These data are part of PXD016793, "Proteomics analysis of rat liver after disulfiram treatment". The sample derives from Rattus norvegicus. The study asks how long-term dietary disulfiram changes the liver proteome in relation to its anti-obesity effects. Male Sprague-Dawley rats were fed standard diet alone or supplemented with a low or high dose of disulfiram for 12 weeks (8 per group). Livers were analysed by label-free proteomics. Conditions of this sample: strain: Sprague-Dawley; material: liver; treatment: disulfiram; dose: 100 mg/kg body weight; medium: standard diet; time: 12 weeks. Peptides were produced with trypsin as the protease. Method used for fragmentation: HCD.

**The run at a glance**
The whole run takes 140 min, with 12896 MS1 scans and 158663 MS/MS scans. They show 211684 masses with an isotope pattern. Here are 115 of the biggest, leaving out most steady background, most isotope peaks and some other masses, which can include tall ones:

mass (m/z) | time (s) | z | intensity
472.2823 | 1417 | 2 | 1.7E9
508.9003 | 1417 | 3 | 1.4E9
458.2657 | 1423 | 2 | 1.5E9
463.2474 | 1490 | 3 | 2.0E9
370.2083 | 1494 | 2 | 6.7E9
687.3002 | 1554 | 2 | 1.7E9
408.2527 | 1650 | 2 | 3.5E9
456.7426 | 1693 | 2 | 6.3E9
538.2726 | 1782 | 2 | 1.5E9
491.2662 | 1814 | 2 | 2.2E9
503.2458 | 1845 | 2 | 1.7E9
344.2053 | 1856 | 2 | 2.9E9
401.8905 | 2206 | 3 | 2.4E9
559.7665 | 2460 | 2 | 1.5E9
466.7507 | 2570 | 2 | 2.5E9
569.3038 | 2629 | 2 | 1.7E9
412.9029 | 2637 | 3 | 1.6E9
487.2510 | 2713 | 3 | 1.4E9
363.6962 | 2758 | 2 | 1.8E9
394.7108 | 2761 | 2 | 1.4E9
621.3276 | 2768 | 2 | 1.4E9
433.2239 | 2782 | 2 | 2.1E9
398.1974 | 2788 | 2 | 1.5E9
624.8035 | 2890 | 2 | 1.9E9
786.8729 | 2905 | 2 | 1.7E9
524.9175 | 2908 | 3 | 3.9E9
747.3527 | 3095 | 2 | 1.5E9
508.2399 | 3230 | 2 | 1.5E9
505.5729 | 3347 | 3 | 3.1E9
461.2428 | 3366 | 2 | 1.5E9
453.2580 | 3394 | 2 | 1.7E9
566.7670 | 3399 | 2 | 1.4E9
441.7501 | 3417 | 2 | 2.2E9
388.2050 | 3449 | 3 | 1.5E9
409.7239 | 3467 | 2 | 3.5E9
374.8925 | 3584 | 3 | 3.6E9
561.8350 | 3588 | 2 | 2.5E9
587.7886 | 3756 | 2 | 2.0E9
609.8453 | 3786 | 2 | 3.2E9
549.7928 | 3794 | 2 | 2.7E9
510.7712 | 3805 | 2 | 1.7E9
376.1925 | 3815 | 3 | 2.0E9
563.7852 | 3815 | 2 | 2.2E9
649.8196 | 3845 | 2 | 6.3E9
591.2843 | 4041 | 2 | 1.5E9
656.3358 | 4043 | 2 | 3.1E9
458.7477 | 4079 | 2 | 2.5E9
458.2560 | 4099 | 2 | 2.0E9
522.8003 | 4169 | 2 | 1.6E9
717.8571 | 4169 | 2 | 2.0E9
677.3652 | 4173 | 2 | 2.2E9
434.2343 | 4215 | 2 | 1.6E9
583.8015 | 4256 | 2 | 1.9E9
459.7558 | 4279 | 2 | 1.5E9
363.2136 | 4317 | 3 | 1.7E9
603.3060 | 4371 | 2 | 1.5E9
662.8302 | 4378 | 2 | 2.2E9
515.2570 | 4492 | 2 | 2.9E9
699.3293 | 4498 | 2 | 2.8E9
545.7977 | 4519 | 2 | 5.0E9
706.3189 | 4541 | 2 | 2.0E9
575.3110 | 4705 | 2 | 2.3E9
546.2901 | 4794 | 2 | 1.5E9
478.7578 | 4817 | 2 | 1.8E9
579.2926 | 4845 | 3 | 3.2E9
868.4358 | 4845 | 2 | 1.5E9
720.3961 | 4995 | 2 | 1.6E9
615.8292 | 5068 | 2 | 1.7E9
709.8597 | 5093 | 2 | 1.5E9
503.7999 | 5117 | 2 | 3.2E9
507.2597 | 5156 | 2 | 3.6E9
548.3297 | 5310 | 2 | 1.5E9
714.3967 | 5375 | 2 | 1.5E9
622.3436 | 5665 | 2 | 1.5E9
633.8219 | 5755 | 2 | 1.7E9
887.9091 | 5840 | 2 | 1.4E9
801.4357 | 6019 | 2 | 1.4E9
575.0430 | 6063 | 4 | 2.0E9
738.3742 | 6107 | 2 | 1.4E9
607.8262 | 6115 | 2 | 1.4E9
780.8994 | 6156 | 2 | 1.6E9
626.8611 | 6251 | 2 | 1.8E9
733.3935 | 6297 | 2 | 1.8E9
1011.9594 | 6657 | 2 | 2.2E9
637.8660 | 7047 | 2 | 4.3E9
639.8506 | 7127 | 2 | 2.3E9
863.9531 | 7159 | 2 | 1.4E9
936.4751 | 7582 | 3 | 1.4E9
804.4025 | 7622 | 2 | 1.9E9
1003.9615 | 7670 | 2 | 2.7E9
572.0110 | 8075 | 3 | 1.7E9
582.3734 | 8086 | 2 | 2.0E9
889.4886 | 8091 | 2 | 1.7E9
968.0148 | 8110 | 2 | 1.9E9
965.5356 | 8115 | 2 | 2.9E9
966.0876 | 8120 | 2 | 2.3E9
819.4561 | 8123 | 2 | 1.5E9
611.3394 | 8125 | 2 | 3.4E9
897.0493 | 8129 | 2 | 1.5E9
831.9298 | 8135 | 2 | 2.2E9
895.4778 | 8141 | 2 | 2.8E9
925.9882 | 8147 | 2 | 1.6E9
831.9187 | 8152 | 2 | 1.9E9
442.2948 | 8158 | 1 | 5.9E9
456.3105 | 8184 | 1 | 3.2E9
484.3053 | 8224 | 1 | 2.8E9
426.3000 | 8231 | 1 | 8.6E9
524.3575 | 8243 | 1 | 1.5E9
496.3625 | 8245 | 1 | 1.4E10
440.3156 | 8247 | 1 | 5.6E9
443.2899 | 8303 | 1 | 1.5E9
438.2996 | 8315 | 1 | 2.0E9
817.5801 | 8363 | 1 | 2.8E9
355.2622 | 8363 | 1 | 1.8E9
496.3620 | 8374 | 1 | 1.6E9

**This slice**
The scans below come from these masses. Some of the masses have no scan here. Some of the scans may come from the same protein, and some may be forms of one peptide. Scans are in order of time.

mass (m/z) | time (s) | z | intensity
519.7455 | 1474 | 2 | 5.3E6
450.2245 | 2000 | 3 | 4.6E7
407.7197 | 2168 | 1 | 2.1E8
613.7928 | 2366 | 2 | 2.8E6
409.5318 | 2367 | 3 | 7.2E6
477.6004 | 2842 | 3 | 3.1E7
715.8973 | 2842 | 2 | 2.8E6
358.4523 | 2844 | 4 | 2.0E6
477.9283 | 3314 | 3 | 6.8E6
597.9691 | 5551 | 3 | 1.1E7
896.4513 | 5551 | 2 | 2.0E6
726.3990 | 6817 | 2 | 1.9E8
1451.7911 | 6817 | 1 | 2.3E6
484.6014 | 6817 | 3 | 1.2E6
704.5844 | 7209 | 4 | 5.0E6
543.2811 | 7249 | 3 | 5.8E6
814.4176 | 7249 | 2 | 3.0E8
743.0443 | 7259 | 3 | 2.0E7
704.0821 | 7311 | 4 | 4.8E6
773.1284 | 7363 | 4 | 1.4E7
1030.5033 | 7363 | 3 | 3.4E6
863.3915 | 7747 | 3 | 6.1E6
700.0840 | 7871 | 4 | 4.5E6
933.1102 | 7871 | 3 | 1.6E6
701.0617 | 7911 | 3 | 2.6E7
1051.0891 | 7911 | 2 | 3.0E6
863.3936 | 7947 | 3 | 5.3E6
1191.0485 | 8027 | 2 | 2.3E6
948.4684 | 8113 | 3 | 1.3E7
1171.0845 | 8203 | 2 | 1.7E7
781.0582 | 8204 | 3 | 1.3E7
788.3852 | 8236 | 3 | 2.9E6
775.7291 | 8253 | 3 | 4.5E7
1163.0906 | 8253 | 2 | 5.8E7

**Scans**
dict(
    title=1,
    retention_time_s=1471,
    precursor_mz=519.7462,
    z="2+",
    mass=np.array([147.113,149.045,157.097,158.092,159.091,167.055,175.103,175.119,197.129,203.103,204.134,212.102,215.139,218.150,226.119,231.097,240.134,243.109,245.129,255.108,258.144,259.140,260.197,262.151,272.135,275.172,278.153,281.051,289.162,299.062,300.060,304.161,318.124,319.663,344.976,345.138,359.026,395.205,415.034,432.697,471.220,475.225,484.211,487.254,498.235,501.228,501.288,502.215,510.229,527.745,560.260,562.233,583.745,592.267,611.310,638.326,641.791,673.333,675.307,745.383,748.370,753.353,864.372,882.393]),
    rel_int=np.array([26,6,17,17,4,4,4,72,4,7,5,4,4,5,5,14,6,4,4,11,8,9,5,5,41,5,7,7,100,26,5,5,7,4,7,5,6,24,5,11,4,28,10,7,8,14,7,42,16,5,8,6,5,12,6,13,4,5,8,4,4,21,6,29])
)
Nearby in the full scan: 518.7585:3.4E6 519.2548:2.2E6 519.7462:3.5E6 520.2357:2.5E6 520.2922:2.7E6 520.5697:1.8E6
Identified fragments: 157.097 b2, 158.092 y1-NH3, 175.119 y1, 258.144 a3, 319.663 y5^2, 395.205 y3, 510.229 y4, 638.326 y5, 753.353 y6, 864.372 b8, 882.393 y7
Proposed peptide: GVEDKDGYR
How sure: almost certain, 99%
Protein: Complement C4 (C4, P08649)

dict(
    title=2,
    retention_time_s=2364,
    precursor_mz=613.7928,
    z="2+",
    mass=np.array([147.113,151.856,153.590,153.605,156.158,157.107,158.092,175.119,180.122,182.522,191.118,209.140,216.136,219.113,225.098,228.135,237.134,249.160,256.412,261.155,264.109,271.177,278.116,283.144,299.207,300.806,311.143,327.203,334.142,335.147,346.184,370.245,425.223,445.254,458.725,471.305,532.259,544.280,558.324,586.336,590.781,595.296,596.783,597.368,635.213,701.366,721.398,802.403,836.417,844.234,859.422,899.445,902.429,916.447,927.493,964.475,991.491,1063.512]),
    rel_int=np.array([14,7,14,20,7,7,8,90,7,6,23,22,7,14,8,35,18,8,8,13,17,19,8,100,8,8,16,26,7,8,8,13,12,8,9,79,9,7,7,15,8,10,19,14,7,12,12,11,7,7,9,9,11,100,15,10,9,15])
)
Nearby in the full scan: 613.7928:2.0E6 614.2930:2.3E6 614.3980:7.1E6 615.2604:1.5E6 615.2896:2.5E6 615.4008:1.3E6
Identified fragments: 157.107 y1-H2O, 158.092 y1-NH3, 175.119 y1, 283.144 a2, 311.143 b2, 458.725 y9^2, 471.305 y4, 532.259 y10^2, 586.336 y5, 701.366 y6, 802.403 y7, 859.422 y8, 916.447 y9, 1063.512 y10
Proposed peptide: YFGGTDDPAKR
How sure: almost certain, 99%
Protein: Carboxylesterase 1D (Ces1d, P16303)

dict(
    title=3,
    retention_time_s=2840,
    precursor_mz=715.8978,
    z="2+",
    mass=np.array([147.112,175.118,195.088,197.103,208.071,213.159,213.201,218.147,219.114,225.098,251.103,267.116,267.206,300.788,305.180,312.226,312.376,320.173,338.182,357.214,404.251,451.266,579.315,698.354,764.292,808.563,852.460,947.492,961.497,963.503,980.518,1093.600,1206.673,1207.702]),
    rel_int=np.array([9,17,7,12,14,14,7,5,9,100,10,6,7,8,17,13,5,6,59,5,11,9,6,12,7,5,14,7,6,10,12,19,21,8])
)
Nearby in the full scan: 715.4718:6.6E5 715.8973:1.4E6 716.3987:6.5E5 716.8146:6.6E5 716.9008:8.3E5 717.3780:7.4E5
Identified fragments: 147.112 y1, 197.103 a2, 225.098 b2, 320.173 b3-H2O, 338.182 b3, 357.214 y3-NH3, 451.266 b4, 579.315 b5, 852.460 y7, 963.503 y8-NH3, 980.518 y8, 1093.600 y9, 1206.673 y10
Proposed peptide: SHLLQLNNHQVK
How sure: highly likely, 90%
Protein: Complement C4 (C4, P08649)

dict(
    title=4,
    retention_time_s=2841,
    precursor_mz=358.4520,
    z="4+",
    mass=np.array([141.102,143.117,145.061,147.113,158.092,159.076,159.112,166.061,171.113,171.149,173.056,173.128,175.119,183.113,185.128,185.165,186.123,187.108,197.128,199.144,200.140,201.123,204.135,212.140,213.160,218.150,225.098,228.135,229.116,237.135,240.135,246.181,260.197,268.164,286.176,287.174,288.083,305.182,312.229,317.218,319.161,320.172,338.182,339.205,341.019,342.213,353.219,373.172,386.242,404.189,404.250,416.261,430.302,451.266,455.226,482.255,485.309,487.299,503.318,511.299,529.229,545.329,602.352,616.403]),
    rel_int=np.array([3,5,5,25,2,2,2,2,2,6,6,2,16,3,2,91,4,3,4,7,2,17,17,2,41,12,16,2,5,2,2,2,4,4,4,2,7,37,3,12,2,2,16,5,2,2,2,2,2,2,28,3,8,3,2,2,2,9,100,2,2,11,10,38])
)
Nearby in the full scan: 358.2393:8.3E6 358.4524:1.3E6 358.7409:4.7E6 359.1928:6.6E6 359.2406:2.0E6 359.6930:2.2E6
The same neutral mass as scan 3, in a different charge state and at about the same time. Recurring here: scan 3's b2, b3, b4 and y1.
Identified fragments: 147.113 y1, 225.098 b2, 246.181 y2, 320.172 b3-H2O, 338.182 b3, 451.266 b4, 482.255 y8-NH3^2, 511.299 y4
Proposed peptide: SHLLQLNNHQVK
How sure: highly likely, 90%
Protein: Complement C4 (C4, P08649)

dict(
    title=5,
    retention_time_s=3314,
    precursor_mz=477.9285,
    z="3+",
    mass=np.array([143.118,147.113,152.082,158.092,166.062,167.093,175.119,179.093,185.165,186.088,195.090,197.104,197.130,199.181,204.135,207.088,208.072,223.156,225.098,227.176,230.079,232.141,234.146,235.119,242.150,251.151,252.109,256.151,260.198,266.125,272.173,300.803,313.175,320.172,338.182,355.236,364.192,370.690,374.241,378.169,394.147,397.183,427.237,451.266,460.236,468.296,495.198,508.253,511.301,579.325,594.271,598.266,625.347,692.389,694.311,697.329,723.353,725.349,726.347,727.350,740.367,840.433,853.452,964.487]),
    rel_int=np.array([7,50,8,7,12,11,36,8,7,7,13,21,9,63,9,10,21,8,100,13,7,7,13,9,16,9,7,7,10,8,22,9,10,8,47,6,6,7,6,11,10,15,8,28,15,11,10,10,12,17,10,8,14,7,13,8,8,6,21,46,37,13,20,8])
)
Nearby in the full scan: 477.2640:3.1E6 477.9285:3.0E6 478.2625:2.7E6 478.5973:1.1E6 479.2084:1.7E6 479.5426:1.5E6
Relative to scan 3, this peptide measures about 0.98 Da heavier. Shared peaks include scan 3's b2, b3, b4, b5 and y1. Shifted by that mass: scan 3's y7 to 853.452.
Identified fragments: 147.113 y1, 197.104 a2, 199.181 internal-LL-CO, 207.088 b2-H2O, 223.156 internal-HL-CO, 225.098 b2, 227.176 internal-LL, 230.079 internal-N[Deamidated]N, 242.150 internal-LQ, 251.151 internal-HL, 252.109 internal-NH, 256.151 y4^2, 266.125 internal-HQ, 313.175 y5^2, 320.172 b3-H2O, 338.182 b3, 355.236 internal-LLQ, 370.690 y6^2, 374.241 y3, 451.266 b4, 495.198 internal-N[Deamidated]NHQ, 511.301 y4, 579.325 b5, 625.347 y5, 740.367 y6, 853.452 y7, 964.487 y8-NH3
Proposed peptide: SHLLQLN[Deamidated]NHQVK
How sure: almost certain, 98%
Protein: Complement C4 (C4, P08649)

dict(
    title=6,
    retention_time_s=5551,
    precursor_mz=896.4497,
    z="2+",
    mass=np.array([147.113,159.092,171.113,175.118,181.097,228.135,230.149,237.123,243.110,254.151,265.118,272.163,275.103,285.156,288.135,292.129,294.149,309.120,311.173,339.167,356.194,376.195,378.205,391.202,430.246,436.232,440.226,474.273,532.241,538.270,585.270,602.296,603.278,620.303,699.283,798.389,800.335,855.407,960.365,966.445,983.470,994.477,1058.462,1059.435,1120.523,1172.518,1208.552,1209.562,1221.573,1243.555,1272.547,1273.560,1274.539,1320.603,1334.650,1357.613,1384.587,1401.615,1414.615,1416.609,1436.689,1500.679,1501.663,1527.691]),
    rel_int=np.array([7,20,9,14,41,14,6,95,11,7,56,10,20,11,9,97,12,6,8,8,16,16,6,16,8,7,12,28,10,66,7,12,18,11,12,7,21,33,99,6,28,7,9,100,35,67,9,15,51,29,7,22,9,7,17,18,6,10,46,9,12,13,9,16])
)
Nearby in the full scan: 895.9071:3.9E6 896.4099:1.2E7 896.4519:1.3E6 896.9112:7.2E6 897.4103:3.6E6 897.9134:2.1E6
Identified fragments: 159.092 imm. W, 171.113 b2, 175.118 y1, 254.151 b3-H2O, 272.163 b3, 436.232 y4, 440.226 b4-H2O, 602.296 y11-H2O^2, 798.389 y7, 855.407 y8, 966.445 y9-NH3, 983.470 y9, 1120.523 y10, 1221.573 y11, 1334.650 y12
Proposed peptide: VATWLTHQGSFQGGFR
How sure: almost certain, 99%
Protein: Complement C4 (C4, P08649)
Probably mixed in: TYLGNALVC[Carbamidomethyl]TC[Carbamidomethyl]YGGSR (2+, m/z 896.41): 265.118 b2, 376.195 y4, 378.205 b3, 620.303 b6, 699.283 y6, 800.335 y7, 960.365 y8, 1059.435 y9, 1172.518 y10, 1243.555 y11, 1414.615 y13

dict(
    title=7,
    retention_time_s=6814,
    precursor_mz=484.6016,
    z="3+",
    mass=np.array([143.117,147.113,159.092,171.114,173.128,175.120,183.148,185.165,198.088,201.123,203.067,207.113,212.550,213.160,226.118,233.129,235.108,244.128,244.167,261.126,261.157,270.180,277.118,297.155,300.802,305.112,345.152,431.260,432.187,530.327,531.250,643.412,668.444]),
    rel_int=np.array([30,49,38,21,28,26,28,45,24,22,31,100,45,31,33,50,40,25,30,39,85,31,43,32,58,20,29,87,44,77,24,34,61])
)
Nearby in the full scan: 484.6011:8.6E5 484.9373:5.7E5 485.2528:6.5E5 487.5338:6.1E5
Identified fragments: 143.117 internal-GI-CO, 147.113 y1, 171.114 internal-GI, 173.128 internal-TV-CO, 185.165 internal-IV-CO, 201.123 internal-TV, 207.113 a2, 213.160 internal-IV, 235.108 b2, 244.128 y2-NH3, 261.157 y2, 270.180 internal-IVG, 431.260 y4, 432.187 b4-H2O, 530.327 y5, 531.250 b5-H2O, 643.412 y6
Proposed peptide: SFNTVPYIVGINK
How sure: almost certain, 99%
Protein: Carboxylesterase 1D (Ces1d, P16303)

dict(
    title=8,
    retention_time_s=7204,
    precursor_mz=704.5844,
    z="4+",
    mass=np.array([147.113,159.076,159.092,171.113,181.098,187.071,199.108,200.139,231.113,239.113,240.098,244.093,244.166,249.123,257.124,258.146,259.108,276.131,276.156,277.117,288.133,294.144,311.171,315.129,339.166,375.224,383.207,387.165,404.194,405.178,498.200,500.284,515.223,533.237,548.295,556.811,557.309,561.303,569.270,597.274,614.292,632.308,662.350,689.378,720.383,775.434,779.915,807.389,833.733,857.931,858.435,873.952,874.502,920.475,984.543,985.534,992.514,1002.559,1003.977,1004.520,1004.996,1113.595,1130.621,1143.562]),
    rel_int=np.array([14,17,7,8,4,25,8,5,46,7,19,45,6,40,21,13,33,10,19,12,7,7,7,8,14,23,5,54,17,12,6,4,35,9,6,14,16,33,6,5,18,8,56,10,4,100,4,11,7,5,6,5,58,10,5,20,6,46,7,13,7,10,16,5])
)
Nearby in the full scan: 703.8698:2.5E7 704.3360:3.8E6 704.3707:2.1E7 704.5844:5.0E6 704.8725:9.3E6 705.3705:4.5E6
Identified fragments: 147.113 y1, 159.076 a2, 187.071 b2, 244.093 b3, 244.166 y2, 315.129 b4, 689.378 y6, 833.733 y20^3
Proposed peptide: DAGAPTFM[Oxidation]YEFEYRPSFVSAMRPK isolated at M+2
How sure: highly likely, 85%
Other candidates: DAGAP[Oxidation]TFMYEFEYRPSFVSAMRPK isolated at M+2 - less likely, 5%
Too few site-determining ions to place the modification firmly.
Protein: Carboxylesterase 1D (Ces1d, P16303)

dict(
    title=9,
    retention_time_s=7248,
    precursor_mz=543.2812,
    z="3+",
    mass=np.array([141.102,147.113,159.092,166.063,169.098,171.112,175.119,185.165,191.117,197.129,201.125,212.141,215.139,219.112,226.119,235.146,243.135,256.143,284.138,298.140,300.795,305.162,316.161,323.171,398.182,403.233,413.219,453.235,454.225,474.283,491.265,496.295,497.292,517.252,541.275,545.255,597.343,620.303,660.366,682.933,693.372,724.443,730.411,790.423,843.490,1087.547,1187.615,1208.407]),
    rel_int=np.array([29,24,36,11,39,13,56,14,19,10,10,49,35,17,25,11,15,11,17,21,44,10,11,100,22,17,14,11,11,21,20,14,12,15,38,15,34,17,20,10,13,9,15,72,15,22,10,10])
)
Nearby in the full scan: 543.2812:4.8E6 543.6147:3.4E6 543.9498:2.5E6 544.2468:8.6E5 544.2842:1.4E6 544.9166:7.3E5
Identified fragments: 147.113 y1, 159.092 imm. W, 191.117 a2, 197.129 y3^2, 219.112 b2, 298.140 internal-PAE, 316.161 b3, 323.171 internal-PPQ, 398.182 internal-PWN, 413.219 b4, 541.275 b5, 620.303 internal-PPQPAE, 693.372 y5, 790.423 y6, 1087.547 y9
Proposed peptide: FAPPQPAEPWNFVK
How sure: almost certain, 99%
Protein: Carboxylesterase 1D (Ces1d, P16303)

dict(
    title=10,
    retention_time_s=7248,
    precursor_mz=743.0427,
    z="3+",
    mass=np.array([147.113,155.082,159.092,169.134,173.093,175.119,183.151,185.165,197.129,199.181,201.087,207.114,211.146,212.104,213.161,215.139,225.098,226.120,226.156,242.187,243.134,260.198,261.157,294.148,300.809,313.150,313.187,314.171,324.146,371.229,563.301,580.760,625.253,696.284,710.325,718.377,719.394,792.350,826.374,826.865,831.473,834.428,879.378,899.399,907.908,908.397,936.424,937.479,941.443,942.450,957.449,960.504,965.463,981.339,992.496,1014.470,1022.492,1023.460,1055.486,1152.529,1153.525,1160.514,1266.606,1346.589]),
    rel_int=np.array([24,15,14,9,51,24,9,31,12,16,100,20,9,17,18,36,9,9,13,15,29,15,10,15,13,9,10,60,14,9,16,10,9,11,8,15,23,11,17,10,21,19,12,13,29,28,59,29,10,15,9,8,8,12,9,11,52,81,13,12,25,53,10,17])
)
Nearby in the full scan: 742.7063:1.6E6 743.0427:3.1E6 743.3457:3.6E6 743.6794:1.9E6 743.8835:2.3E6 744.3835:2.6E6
Identified fragments: 147.113 y1, 215.139 a2, 242.187 y2-H2O, 243.134 b2, 260.198 y2, 313.187 internal-PSK, 563.301 y5, 718.377 internal-PSKEYL, 719.394 y7, 834.428 y8, 960.504 b8, 965.463 y9, 992.496 y18^2, 1022.492 y10, 1153.525 y11, 1266.606 y12
Proposed peptide: LEPSKEYLIMGMDGVTSDLK isolated at M+1
How sure: almost certain, 98%
Protein: Complement C4 (C4, P08649)

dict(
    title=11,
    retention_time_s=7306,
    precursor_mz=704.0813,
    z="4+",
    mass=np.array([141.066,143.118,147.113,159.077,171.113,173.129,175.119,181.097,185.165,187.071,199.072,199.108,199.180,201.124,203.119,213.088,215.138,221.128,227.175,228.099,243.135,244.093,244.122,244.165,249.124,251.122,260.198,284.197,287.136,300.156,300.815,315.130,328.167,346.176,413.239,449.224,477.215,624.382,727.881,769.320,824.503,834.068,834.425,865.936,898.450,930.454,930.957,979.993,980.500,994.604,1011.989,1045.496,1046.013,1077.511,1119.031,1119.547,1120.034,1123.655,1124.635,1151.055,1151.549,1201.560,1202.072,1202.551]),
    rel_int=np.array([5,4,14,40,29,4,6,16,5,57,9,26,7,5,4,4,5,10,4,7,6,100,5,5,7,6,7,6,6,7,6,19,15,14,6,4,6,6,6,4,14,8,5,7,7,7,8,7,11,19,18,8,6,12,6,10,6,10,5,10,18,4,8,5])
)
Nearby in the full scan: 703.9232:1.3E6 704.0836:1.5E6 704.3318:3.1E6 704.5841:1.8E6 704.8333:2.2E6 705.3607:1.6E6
Identified fragments: 147.113 y1, 159.077 a2, 181.097 internal-PT-H2O, 187.071 b2, 199.108 internal-PT, 221.128 internal-TF-CO, 244.093 b3, 244.165 y2, 249.124 internal-TF, 287.136 a4, 315.130 b4, 328.167 internal-PTF-H2O, 346.176 internal-PTF, 477.215 internal-PTFM, 727.881 y12^2, 769.320 internal-PTFMYE, 865.936 y14^2, 930.454 y15^2, 930.957 y15^2 iso1, 979.993 y16-CH4SO^2, 980.500 y16-CH4SO^2 iso1, 1011.989 y16^2, 1077.511 y17^2, 1151.055 y18^2, 1151.549 y18^2 iso1, 1201.560 y19^2, 1202.072 y19^2 iso1
Proposed peptide: DAGAPTFMYEFEYRPSFVSAM[Oxidation]RPK
How sure: almost certain, 99%
Protein: Carboxylesterase 1D (Ces1d, P16303)
Probably mixed in: LGIEGLSLHNILK (2+, m/z 703.92): 171.113 b2, 260.198 y2, 284.197 b3, 413.239 b4, 624.382 y5, 824.503 y7, 994.604 y9

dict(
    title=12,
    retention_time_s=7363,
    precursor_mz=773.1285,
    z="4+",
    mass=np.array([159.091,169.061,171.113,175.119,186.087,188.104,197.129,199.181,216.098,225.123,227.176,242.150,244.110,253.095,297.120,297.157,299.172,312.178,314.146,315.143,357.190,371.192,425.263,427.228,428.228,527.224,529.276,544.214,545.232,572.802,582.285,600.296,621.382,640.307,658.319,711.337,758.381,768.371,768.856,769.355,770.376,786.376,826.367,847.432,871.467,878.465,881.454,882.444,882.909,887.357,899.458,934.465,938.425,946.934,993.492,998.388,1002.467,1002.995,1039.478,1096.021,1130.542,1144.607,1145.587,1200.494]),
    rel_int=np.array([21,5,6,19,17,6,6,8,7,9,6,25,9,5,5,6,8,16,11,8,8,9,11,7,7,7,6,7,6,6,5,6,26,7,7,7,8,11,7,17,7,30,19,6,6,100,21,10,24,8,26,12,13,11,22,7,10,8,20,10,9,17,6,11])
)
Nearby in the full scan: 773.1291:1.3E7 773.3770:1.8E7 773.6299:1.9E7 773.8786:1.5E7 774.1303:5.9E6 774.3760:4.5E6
Identified fragments: 159.091 imm. W, 171.113 internal-LG, 175.119 y1, 186.087 internal-GQ, 197.129 internal-PV, 199.181 internal-LL-CO, 225.123 b2-NH3, 227.176 internal-LL, 242.150 b2, 244.110 internal-GW, 253.095 internal-HD, 299.172 internal-LGQ, 312.178 y2, 314.146 internal-GQQ, 315.143 internal-AGW, 357.190 internal-GWL, 371.192 b3, 425.263 y3, 427.228 internal-LGQQ, 428.228 internal-AGWL, 582.285 b6-H2O, 600.296 b6, 621.382 y5, 711.337 y12^2, 758.381 a7, 768.371 b7-H2O, 768.856 y13^2, 769.355 b7-NH3, 786.376 b7, 826.367 y14^2, 871.467 a8, 878.465 y7, 881.454 b8-H2O, 882.909 y15^2, 899.458 b8, 938.425 y16-NH3^2, 946.934 y16^2, 993.492 y8, 1039.478 y18^2, 1096.021 y19^2, 1130.542 y9
Proposed peptide: LQETAGWLLGQQLDDGSFHDPC[Carbamidomethyl]PVIHR
How sure: almost certain, 99%
Protein: Complement C4 (C4, P08649)

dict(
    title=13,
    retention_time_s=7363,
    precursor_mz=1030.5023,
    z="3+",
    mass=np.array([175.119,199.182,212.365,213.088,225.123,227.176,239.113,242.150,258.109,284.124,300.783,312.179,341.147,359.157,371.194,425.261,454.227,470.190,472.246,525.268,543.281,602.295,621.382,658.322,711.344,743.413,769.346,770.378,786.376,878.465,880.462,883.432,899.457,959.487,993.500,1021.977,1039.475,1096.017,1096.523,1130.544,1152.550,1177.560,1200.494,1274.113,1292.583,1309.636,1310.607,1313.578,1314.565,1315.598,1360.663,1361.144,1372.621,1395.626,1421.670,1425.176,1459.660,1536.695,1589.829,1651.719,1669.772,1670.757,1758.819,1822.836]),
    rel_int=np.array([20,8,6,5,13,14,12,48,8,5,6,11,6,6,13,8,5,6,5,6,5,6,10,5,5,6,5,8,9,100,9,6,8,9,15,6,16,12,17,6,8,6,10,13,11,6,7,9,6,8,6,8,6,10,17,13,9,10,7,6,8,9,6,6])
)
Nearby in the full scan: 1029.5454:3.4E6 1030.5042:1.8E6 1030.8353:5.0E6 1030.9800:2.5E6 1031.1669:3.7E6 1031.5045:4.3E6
The same neutral mass as scan 12, in a different charge state and at about the same time. Recurring here: scan 12's y3, y5, y7, y8, y9, y12^2, y18^2 and y19^2.
Identified fragments: 175.119 y1, 199.182 internal-LL-CO, 213.088 internal-DP, 225.123 b2-NH3, 227.176 internal-LL, 242.150 b2, 258.109 internal-QE, 312.179 y2, 341.147 internal-QET-H2O, 359.157 internal-QET, 371.194 b3, 425.261 y3, 454.227 b4-H2O, 472.246 b4, 525.268 b5-H2O, 543.281 b5, 621.382 y5, 711.344 y12^2, 769.346 b7-NH3, 786.376 b7, 878.465 y7, 899.457 b8, 993.500 y8, 1039.475 y18^2, 1096.017 y19^2, 1096.523 y19^2 iso1, 1130.544 y9, 1152.550 y20^2, 1274.113 y22^2, 1309.636 y23^2, 1421.670 y12, 1536.695 y13, 1651.719 y14
Proposed peptide: LQETAGWLLGQQLDDGSFHDPC[Carbamidomethyl]PVIHR
How sure: almost certain, 99%
Protein: Complement C4 (C4, P08649)

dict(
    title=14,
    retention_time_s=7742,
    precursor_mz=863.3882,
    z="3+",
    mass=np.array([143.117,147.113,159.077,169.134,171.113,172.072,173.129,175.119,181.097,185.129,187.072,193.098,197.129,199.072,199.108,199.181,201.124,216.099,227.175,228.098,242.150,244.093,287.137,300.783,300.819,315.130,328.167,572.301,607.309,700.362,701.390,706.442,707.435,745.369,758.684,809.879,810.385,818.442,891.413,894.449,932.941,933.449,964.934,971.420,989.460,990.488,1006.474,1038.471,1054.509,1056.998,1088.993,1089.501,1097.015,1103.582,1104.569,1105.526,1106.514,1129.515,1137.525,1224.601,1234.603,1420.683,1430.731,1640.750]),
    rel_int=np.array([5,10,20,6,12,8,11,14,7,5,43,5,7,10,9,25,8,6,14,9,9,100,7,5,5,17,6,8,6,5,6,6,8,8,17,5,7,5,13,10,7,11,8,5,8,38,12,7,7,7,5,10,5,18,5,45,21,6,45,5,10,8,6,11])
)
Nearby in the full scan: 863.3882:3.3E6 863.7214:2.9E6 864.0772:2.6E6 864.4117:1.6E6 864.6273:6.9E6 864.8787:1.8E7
Relative to scan 11, the neutral mass is about 225.15 Da lighter. The peaks in common include scan 11's b2, b3 and b4. Shifted by that mass, divided by the ion's charge: that scan's y17^2 to 964.934 (y15^2 here), y18^2 to 1038.471 (y16^2 here), y19^2 to 1088.993 (y17^2 here).
Identified fragments: 159.077 a2, 175.119 y1, 187.072 b2, 216.099 a3, 244.093 b3, 287.137 a4, 315.130 b4, 607.309 y10^2, 745.369 y12^2, 809.879 y13^2, 810.385 y13^2 iso1, 891.413 y14^2, 894.449 y8, 932.941 y15-CH4SO^2, 933.449 y15-CH4SO^2 iso1, 964.934 y15^2, 1006.474 y16-CH4SO^2, 1038.471 y16^2, 1056.998 y17-CH4SO^2, 1088.993 y17^2, 1089.501 y17^2 iso1, 1105.526 y18-CH4SO^2, 1137.525 y18^2
Proposed peptide: DAGAPTFM[Oxidation]YEFEYRPSFVSAMR
How sure: almost certain, 99%
Protein: Carboxylesterase 1D (Ces1d, P16303)

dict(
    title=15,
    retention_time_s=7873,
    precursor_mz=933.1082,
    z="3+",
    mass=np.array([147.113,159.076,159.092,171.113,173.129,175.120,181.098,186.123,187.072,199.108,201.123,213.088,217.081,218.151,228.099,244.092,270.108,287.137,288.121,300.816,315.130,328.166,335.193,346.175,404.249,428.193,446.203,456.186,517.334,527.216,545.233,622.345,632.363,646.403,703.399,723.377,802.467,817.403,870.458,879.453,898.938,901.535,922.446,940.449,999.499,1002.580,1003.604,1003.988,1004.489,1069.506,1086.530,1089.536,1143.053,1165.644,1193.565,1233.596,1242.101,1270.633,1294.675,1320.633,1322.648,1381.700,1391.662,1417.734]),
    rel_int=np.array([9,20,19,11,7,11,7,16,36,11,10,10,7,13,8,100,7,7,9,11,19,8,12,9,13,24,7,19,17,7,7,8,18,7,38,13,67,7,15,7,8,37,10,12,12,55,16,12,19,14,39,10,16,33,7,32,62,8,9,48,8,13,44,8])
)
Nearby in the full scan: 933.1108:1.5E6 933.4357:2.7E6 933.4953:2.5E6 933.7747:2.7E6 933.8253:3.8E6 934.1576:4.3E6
Compared with scan 11, the neutral mass is about 15.99 Da lighter. Shared peaks include that scan's b2, b3, b4 and y1. Shifted by that mass, divided by the ion's charge: that scan's y15^2 to 922.446, y16^2 to 1003.988, y17^2 to 1069.506, y18^2 to 1143.053, y19^2 to 1193.565.
Identified fragments: 147.113 y1, 159.076 a2, 187.072 b2, 244.092 b3, 287.137 a4, 315.130 b4, 328.166 internal-PTF-H2O, 346.175 internal-PTF, 922.446 y15^2, 1003.988 y16^2, 1004.489 y16^2 iso1, 1069.506 y17^2, 1143.053 y18^2, 1193.565 y19^2, 1233.596 y20-NH3^2, 1242.101 y20^2
Proposed peptide: DAGAPTFMYEFEYRPSFVSAMRPK
How sure: highly likely, 90%
Protein: Carboxylesterase 1D (Ces1d, P16303)
Probably mixed in: GKPILHFMGTSTFSEYTVVADISVAK (3+, m/z 933.49): 186.123 b2, 218.151 y2, 404.249 y4, 517.334 y5, 632.363 y6, 646.403 b6, 703.399 y7, 802.467 y8, 901.535 y9, 1002.580 y10, 1165.644 y11, 1417.734 b13

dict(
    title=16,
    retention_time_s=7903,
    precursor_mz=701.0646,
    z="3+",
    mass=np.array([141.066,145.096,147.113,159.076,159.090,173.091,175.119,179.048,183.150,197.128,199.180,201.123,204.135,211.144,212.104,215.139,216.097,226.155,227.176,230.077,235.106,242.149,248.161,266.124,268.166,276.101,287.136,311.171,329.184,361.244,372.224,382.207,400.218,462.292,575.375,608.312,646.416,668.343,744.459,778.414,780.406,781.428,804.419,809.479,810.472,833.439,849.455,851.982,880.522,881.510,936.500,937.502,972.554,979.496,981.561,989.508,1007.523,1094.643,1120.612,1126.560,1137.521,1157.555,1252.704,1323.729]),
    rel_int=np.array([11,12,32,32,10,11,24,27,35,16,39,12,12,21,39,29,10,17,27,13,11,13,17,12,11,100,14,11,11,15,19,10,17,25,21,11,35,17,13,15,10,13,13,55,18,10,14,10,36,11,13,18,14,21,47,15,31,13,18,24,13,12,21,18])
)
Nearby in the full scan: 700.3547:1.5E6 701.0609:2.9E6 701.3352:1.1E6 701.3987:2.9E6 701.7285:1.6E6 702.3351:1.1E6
Identified fragments: 141.066 b2-H2O, 145.096 internal-TA-CO, 147.113 y1, 159.076 b2, 173.091 internal-TA, 197.128 internal-IT-H2O, 199.180 internal-LL-CO, 212.104 b3-H2O, 215.139 internal-IT, 216.097 internal-SAG, 227.176 internal-LL, 235.106 internal-AY, 242.149 internal-AGL, 248.161 y2, 266.124 internal-GAH, 287.136 b4, 329.184 internal-SAGL, 361.244 y3, 372.224 a5, 382.207 b5-H2O, 400.218 b5, 462.292 y4, 575.375 y5, 646.416 y6, 778.414 b9, 809.479 y7, 849.455 b10, 880.522 y8, 936.500 b11, 981.561 y9, 989.508 b12-H2O, 1007.523 b12, 1094.643 y10, 1120.612 b13, 1252.704 y12
Proposed peptide: ASAGLLGAHASAITAYALTLTK
How sure: highly likely, 90%
Protein: Complement C4 (C4, P08649)

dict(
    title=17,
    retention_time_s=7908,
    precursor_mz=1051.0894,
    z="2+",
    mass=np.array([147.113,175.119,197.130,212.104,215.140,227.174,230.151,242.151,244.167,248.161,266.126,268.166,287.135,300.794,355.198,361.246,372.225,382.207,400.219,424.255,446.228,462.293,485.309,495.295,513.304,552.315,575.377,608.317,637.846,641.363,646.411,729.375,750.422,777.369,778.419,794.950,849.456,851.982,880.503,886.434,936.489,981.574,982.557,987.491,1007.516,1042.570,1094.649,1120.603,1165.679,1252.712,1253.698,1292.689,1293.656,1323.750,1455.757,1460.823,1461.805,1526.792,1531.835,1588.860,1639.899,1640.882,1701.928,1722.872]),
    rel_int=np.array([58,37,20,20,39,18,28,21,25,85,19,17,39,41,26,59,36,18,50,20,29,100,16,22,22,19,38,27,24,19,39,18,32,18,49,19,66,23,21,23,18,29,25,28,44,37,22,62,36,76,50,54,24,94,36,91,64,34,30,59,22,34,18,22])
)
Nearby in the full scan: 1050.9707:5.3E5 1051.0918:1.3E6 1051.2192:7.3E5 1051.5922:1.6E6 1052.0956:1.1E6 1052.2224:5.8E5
Same neutral mass as scan 16, in a different charge state and at about the same time. Shared peaks include that scan's y3, y4, y5, y6, y8, y9, y10 and y12.
Identified fragments: 147.113 y1, 197.130 internal-IT-H2O, 212.104 b3-H2O, 215.140 internal-IT, 227.174 internal-LL, 230.151 y2-H2O, 242.151 internal-AGL, 248.161 y2, 266.126 internal-GAH, 287.135 b4, 361.246 y3, 372.225 a5, 382.207 b5-H2O, 400.219 b5, 462.293 y4, 485.309 a6, 495.295 b6-H2O, 513.304 b6, 552.315 b7-H2O, 575.377 y5, 637.846 b15-H2O^2, 641.363 b8, 646.411 y6, 750.422 a9, 778.419 b9, 794.950 y16^2, 849.456 b10, 880.503 y8, 936.489 b11, 981.574 y9, 1007.516 b12, 1042.570 p-NH3^2, 1094.649 y10, 1120.603 b13, 1165.679 y11, 1252.712 y12, 1292.689 b15, 1323.750 y13, 1455.757 b16, 1460.823 y14, 1526.792 b17, 1531.835 y15, 1588.860 y16, 1639.899 b18, 1701.928 y17
Proposed peptide: ASAGLLGAHASAITAYALTLTK
How sure: almost certain, 99%
Protein: Complement C4 (C4, P08649)

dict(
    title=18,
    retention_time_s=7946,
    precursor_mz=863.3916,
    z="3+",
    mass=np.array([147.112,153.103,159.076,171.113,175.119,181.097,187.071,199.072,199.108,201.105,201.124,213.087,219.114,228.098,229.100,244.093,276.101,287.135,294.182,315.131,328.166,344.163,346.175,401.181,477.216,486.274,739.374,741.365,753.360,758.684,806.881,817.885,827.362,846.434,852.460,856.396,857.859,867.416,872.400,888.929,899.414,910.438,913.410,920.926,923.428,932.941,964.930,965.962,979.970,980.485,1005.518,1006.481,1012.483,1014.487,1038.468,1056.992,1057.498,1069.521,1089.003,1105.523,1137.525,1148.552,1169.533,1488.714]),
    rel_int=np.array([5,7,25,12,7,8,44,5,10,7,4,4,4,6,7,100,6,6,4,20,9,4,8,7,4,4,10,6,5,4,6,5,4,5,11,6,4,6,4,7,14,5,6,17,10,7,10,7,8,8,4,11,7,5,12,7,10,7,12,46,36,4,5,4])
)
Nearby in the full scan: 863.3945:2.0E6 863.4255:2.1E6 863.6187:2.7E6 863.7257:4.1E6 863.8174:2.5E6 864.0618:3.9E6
The same precursor as scan 14, but 3 min later. A modification may sit on another residue here, which would move the fragments between the two sites. The peaks in common include that scan's b2, b3, b4, y1, y15^2, y16^2, y17^2 and y18^2.
Identified fragments: 159.076 a2, 171.113 internal-PT-CO, 175.119 y1, 181.097 internal-PT-H2O, 187.071 b2, 199.108 internal-PT, 244.093 b3, 287.135 a4, 315.131 b4, 328.166 internal-PTF-H2O, 346.175 internal-PTF, 477.216 internal-PTFM, 753.360 y12^2, 817.885 y13^2, 867.416 y14-CH4SO^2, 899.414 y14^2, 910.438 y8, 932.941 y15-CH4SO^2, 964.930 y15^2, 1038.468 y16^2, 1056.992 y17-CH4SO^2, 1057.498 y17-CH4SO^2 iso1, 1089.003 y17^2, 1105.523 y18-CH4SO^2, 1137.525 y18^2, 1488.714 y12-NH3
Proposed peptide: DAGAPTFMYEFEYRPSFVSAM[Oxidation]R
How sure: highly likely, 90%
Other candidates: DAGAPTFMYEFEYRP[Oxidation]SFVSAMR - less likely, 5%
Too few site-determining ions to place the modification firmly.
Protein: Carboxylesterase 1D (Ces1d, P16303)

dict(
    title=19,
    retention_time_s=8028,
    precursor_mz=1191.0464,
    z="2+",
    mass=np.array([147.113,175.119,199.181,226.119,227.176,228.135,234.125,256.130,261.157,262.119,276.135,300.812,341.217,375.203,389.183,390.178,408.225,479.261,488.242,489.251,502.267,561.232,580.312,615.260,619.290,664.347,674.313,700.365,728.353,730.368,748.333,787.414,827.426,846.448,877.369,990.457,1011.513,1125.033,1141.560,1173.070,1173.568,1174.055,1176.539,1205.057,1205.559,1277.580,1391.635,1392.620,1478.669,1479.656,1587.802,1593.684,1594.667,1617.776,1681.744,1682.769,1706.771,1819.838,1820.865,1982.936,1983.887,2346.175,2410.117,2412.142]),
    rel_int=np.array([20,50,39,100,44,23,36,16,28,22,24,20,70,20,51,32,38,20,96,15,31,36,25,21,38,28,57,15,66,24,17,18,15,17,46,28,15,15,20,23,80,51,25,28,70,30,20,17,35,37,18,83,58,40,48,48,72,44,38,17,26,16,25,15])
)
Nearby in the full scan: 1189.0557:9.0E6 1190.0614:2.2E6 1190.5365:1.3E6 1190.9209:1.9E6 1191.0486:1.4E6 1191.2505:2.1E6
Identified fragments: 175.119 y1, 389.183 internal-PQY, 488.242 y4, 502.267 internal-PQYL, 561.232 b5, 619.290 y5, 674.313 b6, 748.333 y6, 787.414 b7, 877.369 y7, 990.457 y8, 1176.539 y9, 1277.580 y10, 1391.635 y11, 1478.669 y12, 1593.684 y13, 1706.771 y14, 1819.838 y15, 1982.936 y16
Proposed peptide: GDPQYLLDSNTWIEEMPSER isolated at M+1
How sure: almost certain, 99%
Protein: Complement C4 (C4, P08649)

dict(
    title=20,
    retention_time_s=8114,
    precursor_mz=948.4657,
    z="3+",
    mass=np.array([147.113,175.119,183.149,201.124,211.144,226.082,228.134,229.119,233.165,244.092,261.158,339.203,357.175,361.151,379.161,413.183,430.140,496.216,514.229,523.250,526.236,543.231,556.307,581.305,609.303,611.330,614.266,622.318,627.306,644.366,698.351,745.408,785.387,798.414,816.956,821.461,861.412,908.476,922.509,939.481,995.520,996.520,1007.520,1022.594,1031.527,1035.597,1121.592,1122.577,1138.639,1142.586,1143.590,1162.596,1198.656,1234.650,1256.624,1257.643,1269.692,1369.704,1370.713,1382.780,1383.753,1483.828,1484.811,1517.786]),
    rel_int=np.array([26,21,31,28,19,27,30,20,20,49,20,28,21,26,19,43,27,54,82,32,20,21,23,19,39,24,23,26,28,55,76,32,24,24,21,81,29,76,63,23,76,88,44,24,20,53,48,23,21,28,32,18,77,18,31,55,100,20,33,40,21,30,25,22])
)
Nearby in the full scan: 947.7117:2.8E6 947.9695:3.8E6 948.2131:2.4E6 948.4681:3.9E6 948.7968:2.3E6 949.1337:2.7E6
Identified fragments: 147.113 y1, 226.082 b2-H2O, 244.092 b2, 357.175 b3, 644.366 y6, 745.408 y7, 908.476 y8, 1121.592 y10, 1234.650 y11
Proposed peptide: ENIPLQFSEDC[Carbamidomethyl]LYLNVYTPADLTK
How sure: highly likely, 90%
Protein: Carboxylesterase 1D (Ces1d, P16303)

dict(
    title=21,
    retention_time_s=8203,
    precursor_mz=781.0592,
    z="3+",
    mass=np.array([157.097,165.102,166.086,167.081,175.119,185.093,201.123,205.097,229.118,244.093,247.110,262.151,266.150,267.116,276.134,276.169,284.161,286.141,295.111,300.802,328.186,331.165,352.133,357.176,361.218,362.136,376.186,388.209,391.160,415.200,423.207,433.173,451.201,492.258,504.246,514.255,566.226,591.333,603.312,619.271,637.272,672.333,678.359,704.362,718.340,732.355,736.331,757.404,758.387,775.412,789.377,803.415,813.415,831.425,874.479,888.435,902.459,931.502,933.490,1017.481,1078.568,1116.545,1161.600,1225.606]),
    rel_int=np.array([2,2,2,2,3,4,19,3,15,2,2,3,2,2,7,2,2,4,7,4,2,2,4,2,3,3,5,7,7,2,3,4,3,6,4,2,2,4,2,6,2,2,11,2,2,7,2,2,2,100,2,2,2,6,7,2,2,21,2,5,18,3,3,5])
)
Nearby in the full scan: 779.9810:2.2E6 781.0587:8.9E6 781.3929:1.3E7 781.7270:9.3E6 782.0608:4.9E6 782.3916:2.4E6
Identified fragments: 157.097 internal-GV, 167.081 internal-PS-H2O, 175.119 y1, 185.093 internal-PS, 201.123 a2, 205.097 internal-FG, 229.118 b2, 244.093 internal-QD, 247.110 internal-VM[Oxidation], 262.151 y2, 266.150 internal-VPS-H2O, 267.116 internal-M[Oxidation]F-CO, 276.134 internal-FQ, 284.161 internal-VPS, 286.141 internal-VAD, 295.111 internal-M[Oxidation]F, 328.186 internal-DLV, 352.133 internal-M[Oxidation]FG, 357.176 internal-QDL, 361.218 y3, 362.136 internal-DVM[Oxidation], 376.186 b3, 388.209 y7^2, 391.160 internal-FQD, 415.200 internal-PSVM, 433.173 internal-ADVM[Oxidation], 451.201 internal-VM[Oxidation]FG, 492.258 y4, 504.246 b4, 591.333 y5, 619.271 b5, 678.359 y6, 704.362 a6, 732.355 b6, 757.404 y7-H2O, 758.387 y7-NH3, 775.412 y7, 813.415 b7-H2O, 831.425 b7, 874.479 y8, 902.459 b8, 931.502 y9, 1017.481 b9, 1078.568 y10, 1116.545 b10, 1161.600 y11-CH4SO, 1225.606 y11
Proposed peptide: DLFQDLVADVM[Oxidation]FGVPSVMVSR
How sure: almost certain, 99%
Protein: Carboxylesterase 1D (Ces1d, P16303)

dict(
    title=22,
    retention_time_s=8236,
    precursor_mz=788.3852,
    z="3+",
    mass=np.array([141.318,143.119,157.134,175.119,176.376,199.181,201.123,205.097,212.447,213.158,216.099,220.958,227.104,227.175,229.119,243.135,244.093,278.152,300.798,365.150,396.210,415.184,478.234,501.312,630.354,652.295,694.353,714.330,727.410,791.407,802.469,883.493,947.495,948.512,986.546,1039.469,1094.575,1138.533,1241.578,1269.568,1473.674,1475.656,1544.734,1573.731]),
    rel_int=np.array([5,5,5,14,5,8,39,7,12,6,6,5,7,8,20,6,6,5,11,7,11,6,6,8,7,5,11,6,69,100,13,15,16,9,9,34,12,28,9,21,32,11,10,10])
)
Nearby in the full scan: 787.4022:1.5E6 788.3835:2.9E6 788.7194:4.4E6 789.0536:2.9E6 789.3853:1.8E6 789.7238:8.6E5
Identified fragments: 175.119 y1, 201.123 a2, 205.097 internal-FG, 213.158 internal-LV, 229.119 b2, 396.210 y7^2, 630.354 y6-CH4SO, 694.353 y6, 727.410 y7-CH4SO, 791.407 y7, 883.493 y9-CH4SO, 947.495 y9, 1039.469 b9, 1094.575 y10, 1138.533 b10, 1241.578 a11, 1269.568 b11, 1473.674 b13
Proposed peptide: DLFQDLVADVMFGVPSVM[Oxidation]VSR, carrying a sodium ion in place of a proton (+21.982 Da) at an undetermined site
How sure: about even, 40%
Other candidates: other - about even, 60%
Protein: Carboxylesterase 1D (Ces1d, P16303), if the peptide is right

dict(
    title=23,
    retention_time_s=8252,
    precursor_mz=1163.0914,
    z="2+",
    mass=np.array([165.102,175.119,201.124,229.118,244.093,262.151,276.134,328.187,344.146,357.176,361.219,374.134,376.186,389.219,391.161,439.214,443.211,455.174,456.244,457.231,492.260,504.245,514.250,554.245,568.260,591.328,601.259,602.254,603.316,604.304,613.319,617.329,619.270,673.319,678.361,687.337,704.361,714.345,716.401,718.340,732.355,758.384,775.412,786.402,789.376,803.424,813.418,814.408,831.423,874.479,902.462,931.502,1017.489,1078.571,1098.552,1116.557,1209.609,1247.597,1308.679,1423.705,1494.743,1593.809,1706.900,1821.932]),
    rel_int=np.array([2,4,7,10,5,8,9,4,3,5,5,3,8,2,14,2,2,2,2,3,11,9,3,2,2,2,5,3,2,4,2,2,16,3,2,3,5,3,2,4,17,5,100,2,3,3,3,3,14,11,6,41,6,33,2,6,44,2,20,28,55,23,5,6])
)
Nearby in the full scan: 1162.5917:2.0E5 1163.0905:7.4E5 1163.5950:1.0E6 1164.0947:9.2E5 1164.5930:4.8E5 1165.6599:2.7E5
Relative to scan 21, this peptide measures about 15.99 Da lighter. The peaks in common include scan 21's y3, y4, y5, y6, y7, y8, y9 and y10. Moved by the same mass: scan 21's y11 to 1209.609.
Identified fragments: 175.119 y1, 201.124 a2, 229.118 b2, 244.093 internal-QD, 262.151 y2, 276.134 internal-FQ, 328.187 internal-DLV, 357.176 internal-QDL, 361.219 y3, 376.186 b3, 389.219 internal-LFQ, 391.161 internal-FQD, 456.244 internal-QDLV, 492.260 y4, 504.245 b4, 591.328 y5, 601.259 b5-H2O, 619.270 b5, 678.361 y6, 704.361 a6, 714.345 b6-H2O, 732.355 b6, 758.384 y7-NH3, 775.412 y7, 803.424 a7, 813.418 b7-H2O, 831.423 b7, 874.479 y8, 902.462 b8, 931.502 y9, 1017.489 b9, 1078.571 y10, 1098.552 b10-H2O, 1116.557 b10, 1209.609 y11, 1247.597 b11, 1308.679 y12, 1423.705 y13, 1494.743 y14, 1593.809 y15, 1706.900 y16, 1821.932 y17
Proposed peptide: DLFQDLVADVMFGVPSVMVSR
How sure: highly likely, 90%
Protein: Carboxylesterase 1D (Ces1d, P16303)

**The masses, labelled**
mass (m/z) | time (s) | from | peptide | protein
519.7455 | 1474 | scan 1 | GVEDKDGYR | C4
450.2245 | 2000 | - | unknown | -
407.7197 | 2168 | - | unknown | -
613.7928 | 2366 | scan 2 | YFGGTDDPAKR | Ces1d
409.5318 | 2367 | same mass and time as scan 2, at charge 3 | YFGGTDDPAKR | Ces1d
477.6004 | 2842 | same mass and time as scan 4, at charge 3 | SHLLQLNNHQVK | C4
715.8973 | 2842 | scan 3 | SHLLQLNNHQVK | C4
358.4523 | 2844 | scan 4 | SHLLQLNNHQVK | C4
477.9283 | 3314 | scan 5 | SHLLQLN[Deamidated]NHQVK | C4
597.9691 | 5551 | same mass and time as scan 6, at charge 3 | VATWLTHQGSFQGGFR | C4
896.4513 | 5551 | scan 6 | VATWLTHQGSFQGGFR | C4
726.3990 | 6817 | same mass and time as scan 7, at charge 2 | SFNTVPYIVGINK | Ces1d
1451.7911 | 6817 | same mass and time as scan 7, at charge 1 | SFNTVPYIVGINK | Ces1d
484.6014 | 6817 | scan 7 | SFNTVPYIVGINK | Ces1d
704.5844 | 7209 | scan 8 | DAGAPTFM[Oxidation]YEFEYRPSFVSAMRPK isolated at M+2 (site uncertain) | Ces1d
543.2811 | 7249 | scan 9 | FAPPQPAEPWNFVK | Ces1d
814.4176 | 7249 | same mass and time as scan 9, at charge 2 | FAPPQPAEPWNFVK | Ces1d
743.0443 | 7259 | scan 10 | LEPSKEYLIMGMDGVTSDLK isolated at M+1 | C4
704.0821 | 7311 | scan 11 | DAGAPTFMYEFEYRPSFVSAM[Oxidation]RPK | Ces1d
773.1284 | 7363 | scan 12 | LQETAGWLLGQQLDDGSFHDPC[Carbamidomethyl]PVIHR | C4
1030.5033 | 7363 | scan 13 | LQETAGWLLGQQLDDGSFHDPC[Carbamidomethyl]PVIHR | C4
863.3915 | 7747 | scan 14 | DAGAPTFM[Oxidation]YEFEYRPSFVSAMR | Ces1d
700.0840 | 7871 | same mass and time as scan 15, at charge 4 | DAGAPTFMYEFEYRPSFVSAMRPK | Ces1d
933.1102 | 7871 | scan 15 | DAGAPTFMYEFEYRPSFVSAMRPK | Ces1d
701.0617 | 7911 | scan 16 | ASAGLLGAHASAITAYALTLTK | C4
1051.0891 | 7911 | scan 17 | ASAGLLGAHASAITAYALTLTK | C4
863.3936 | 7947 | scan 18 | DAGAPTFMYEFEYRPSFVSAM[Oxidation]R (site uncertain) | Ces1d
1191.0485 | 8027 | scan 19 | GDPQYLLDSNTWIEEMPSER isolated at M+1 | C4
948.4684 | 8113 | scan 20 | ENIPLQFSEDC[Carbamidomethyl]LYLNVYTPADLTK | Ces1d
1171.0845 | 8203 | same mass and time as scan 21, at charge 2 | DLFQDLVADVM[Oxidation]FGVPSVMVSR | Ces1d
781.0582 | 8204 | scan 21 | DLFQDLVADVM[Oxidation]FGVPSVMVSR | Ces1d
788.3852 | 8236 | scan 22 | DLFQDLVADVMFGVPSVM[Oxidation]VSR plus a sodium ion in place of a proton (+21.982 Da), site not determined (only a guess) | Ces1d, if the peptide is right
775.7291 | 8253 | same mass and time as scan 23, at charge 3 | DLFQDLVADVMFGVPSVMVSR | Ces1d
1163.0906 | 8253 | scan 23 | DLFQDLVADVMFGVPSVMVSR | Ces1d

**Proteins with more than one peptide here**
- Scans 1, 3, 4, 5, 6, 10, 12, 13, 16, 17 and 19: 7 peptides of Complement C4 (C4, P08649). These scans cover residues 1095-1121, 1178-1199, 1280-1295, 1336-1347, 1598-1606 and 1670-1709 of its 1737 residues.
- Scans 2, 7, 8, 9, 11, 14, 15, 18, 20, 21 and 23: 7 peptides of Carboxylesterase 1D (Ces1d, P16303). These scans cover residues 65-78, 106-129, 339-351, 401-411, 413-433 and 437-460 of its 565 residues. Scan 22 may belong here too.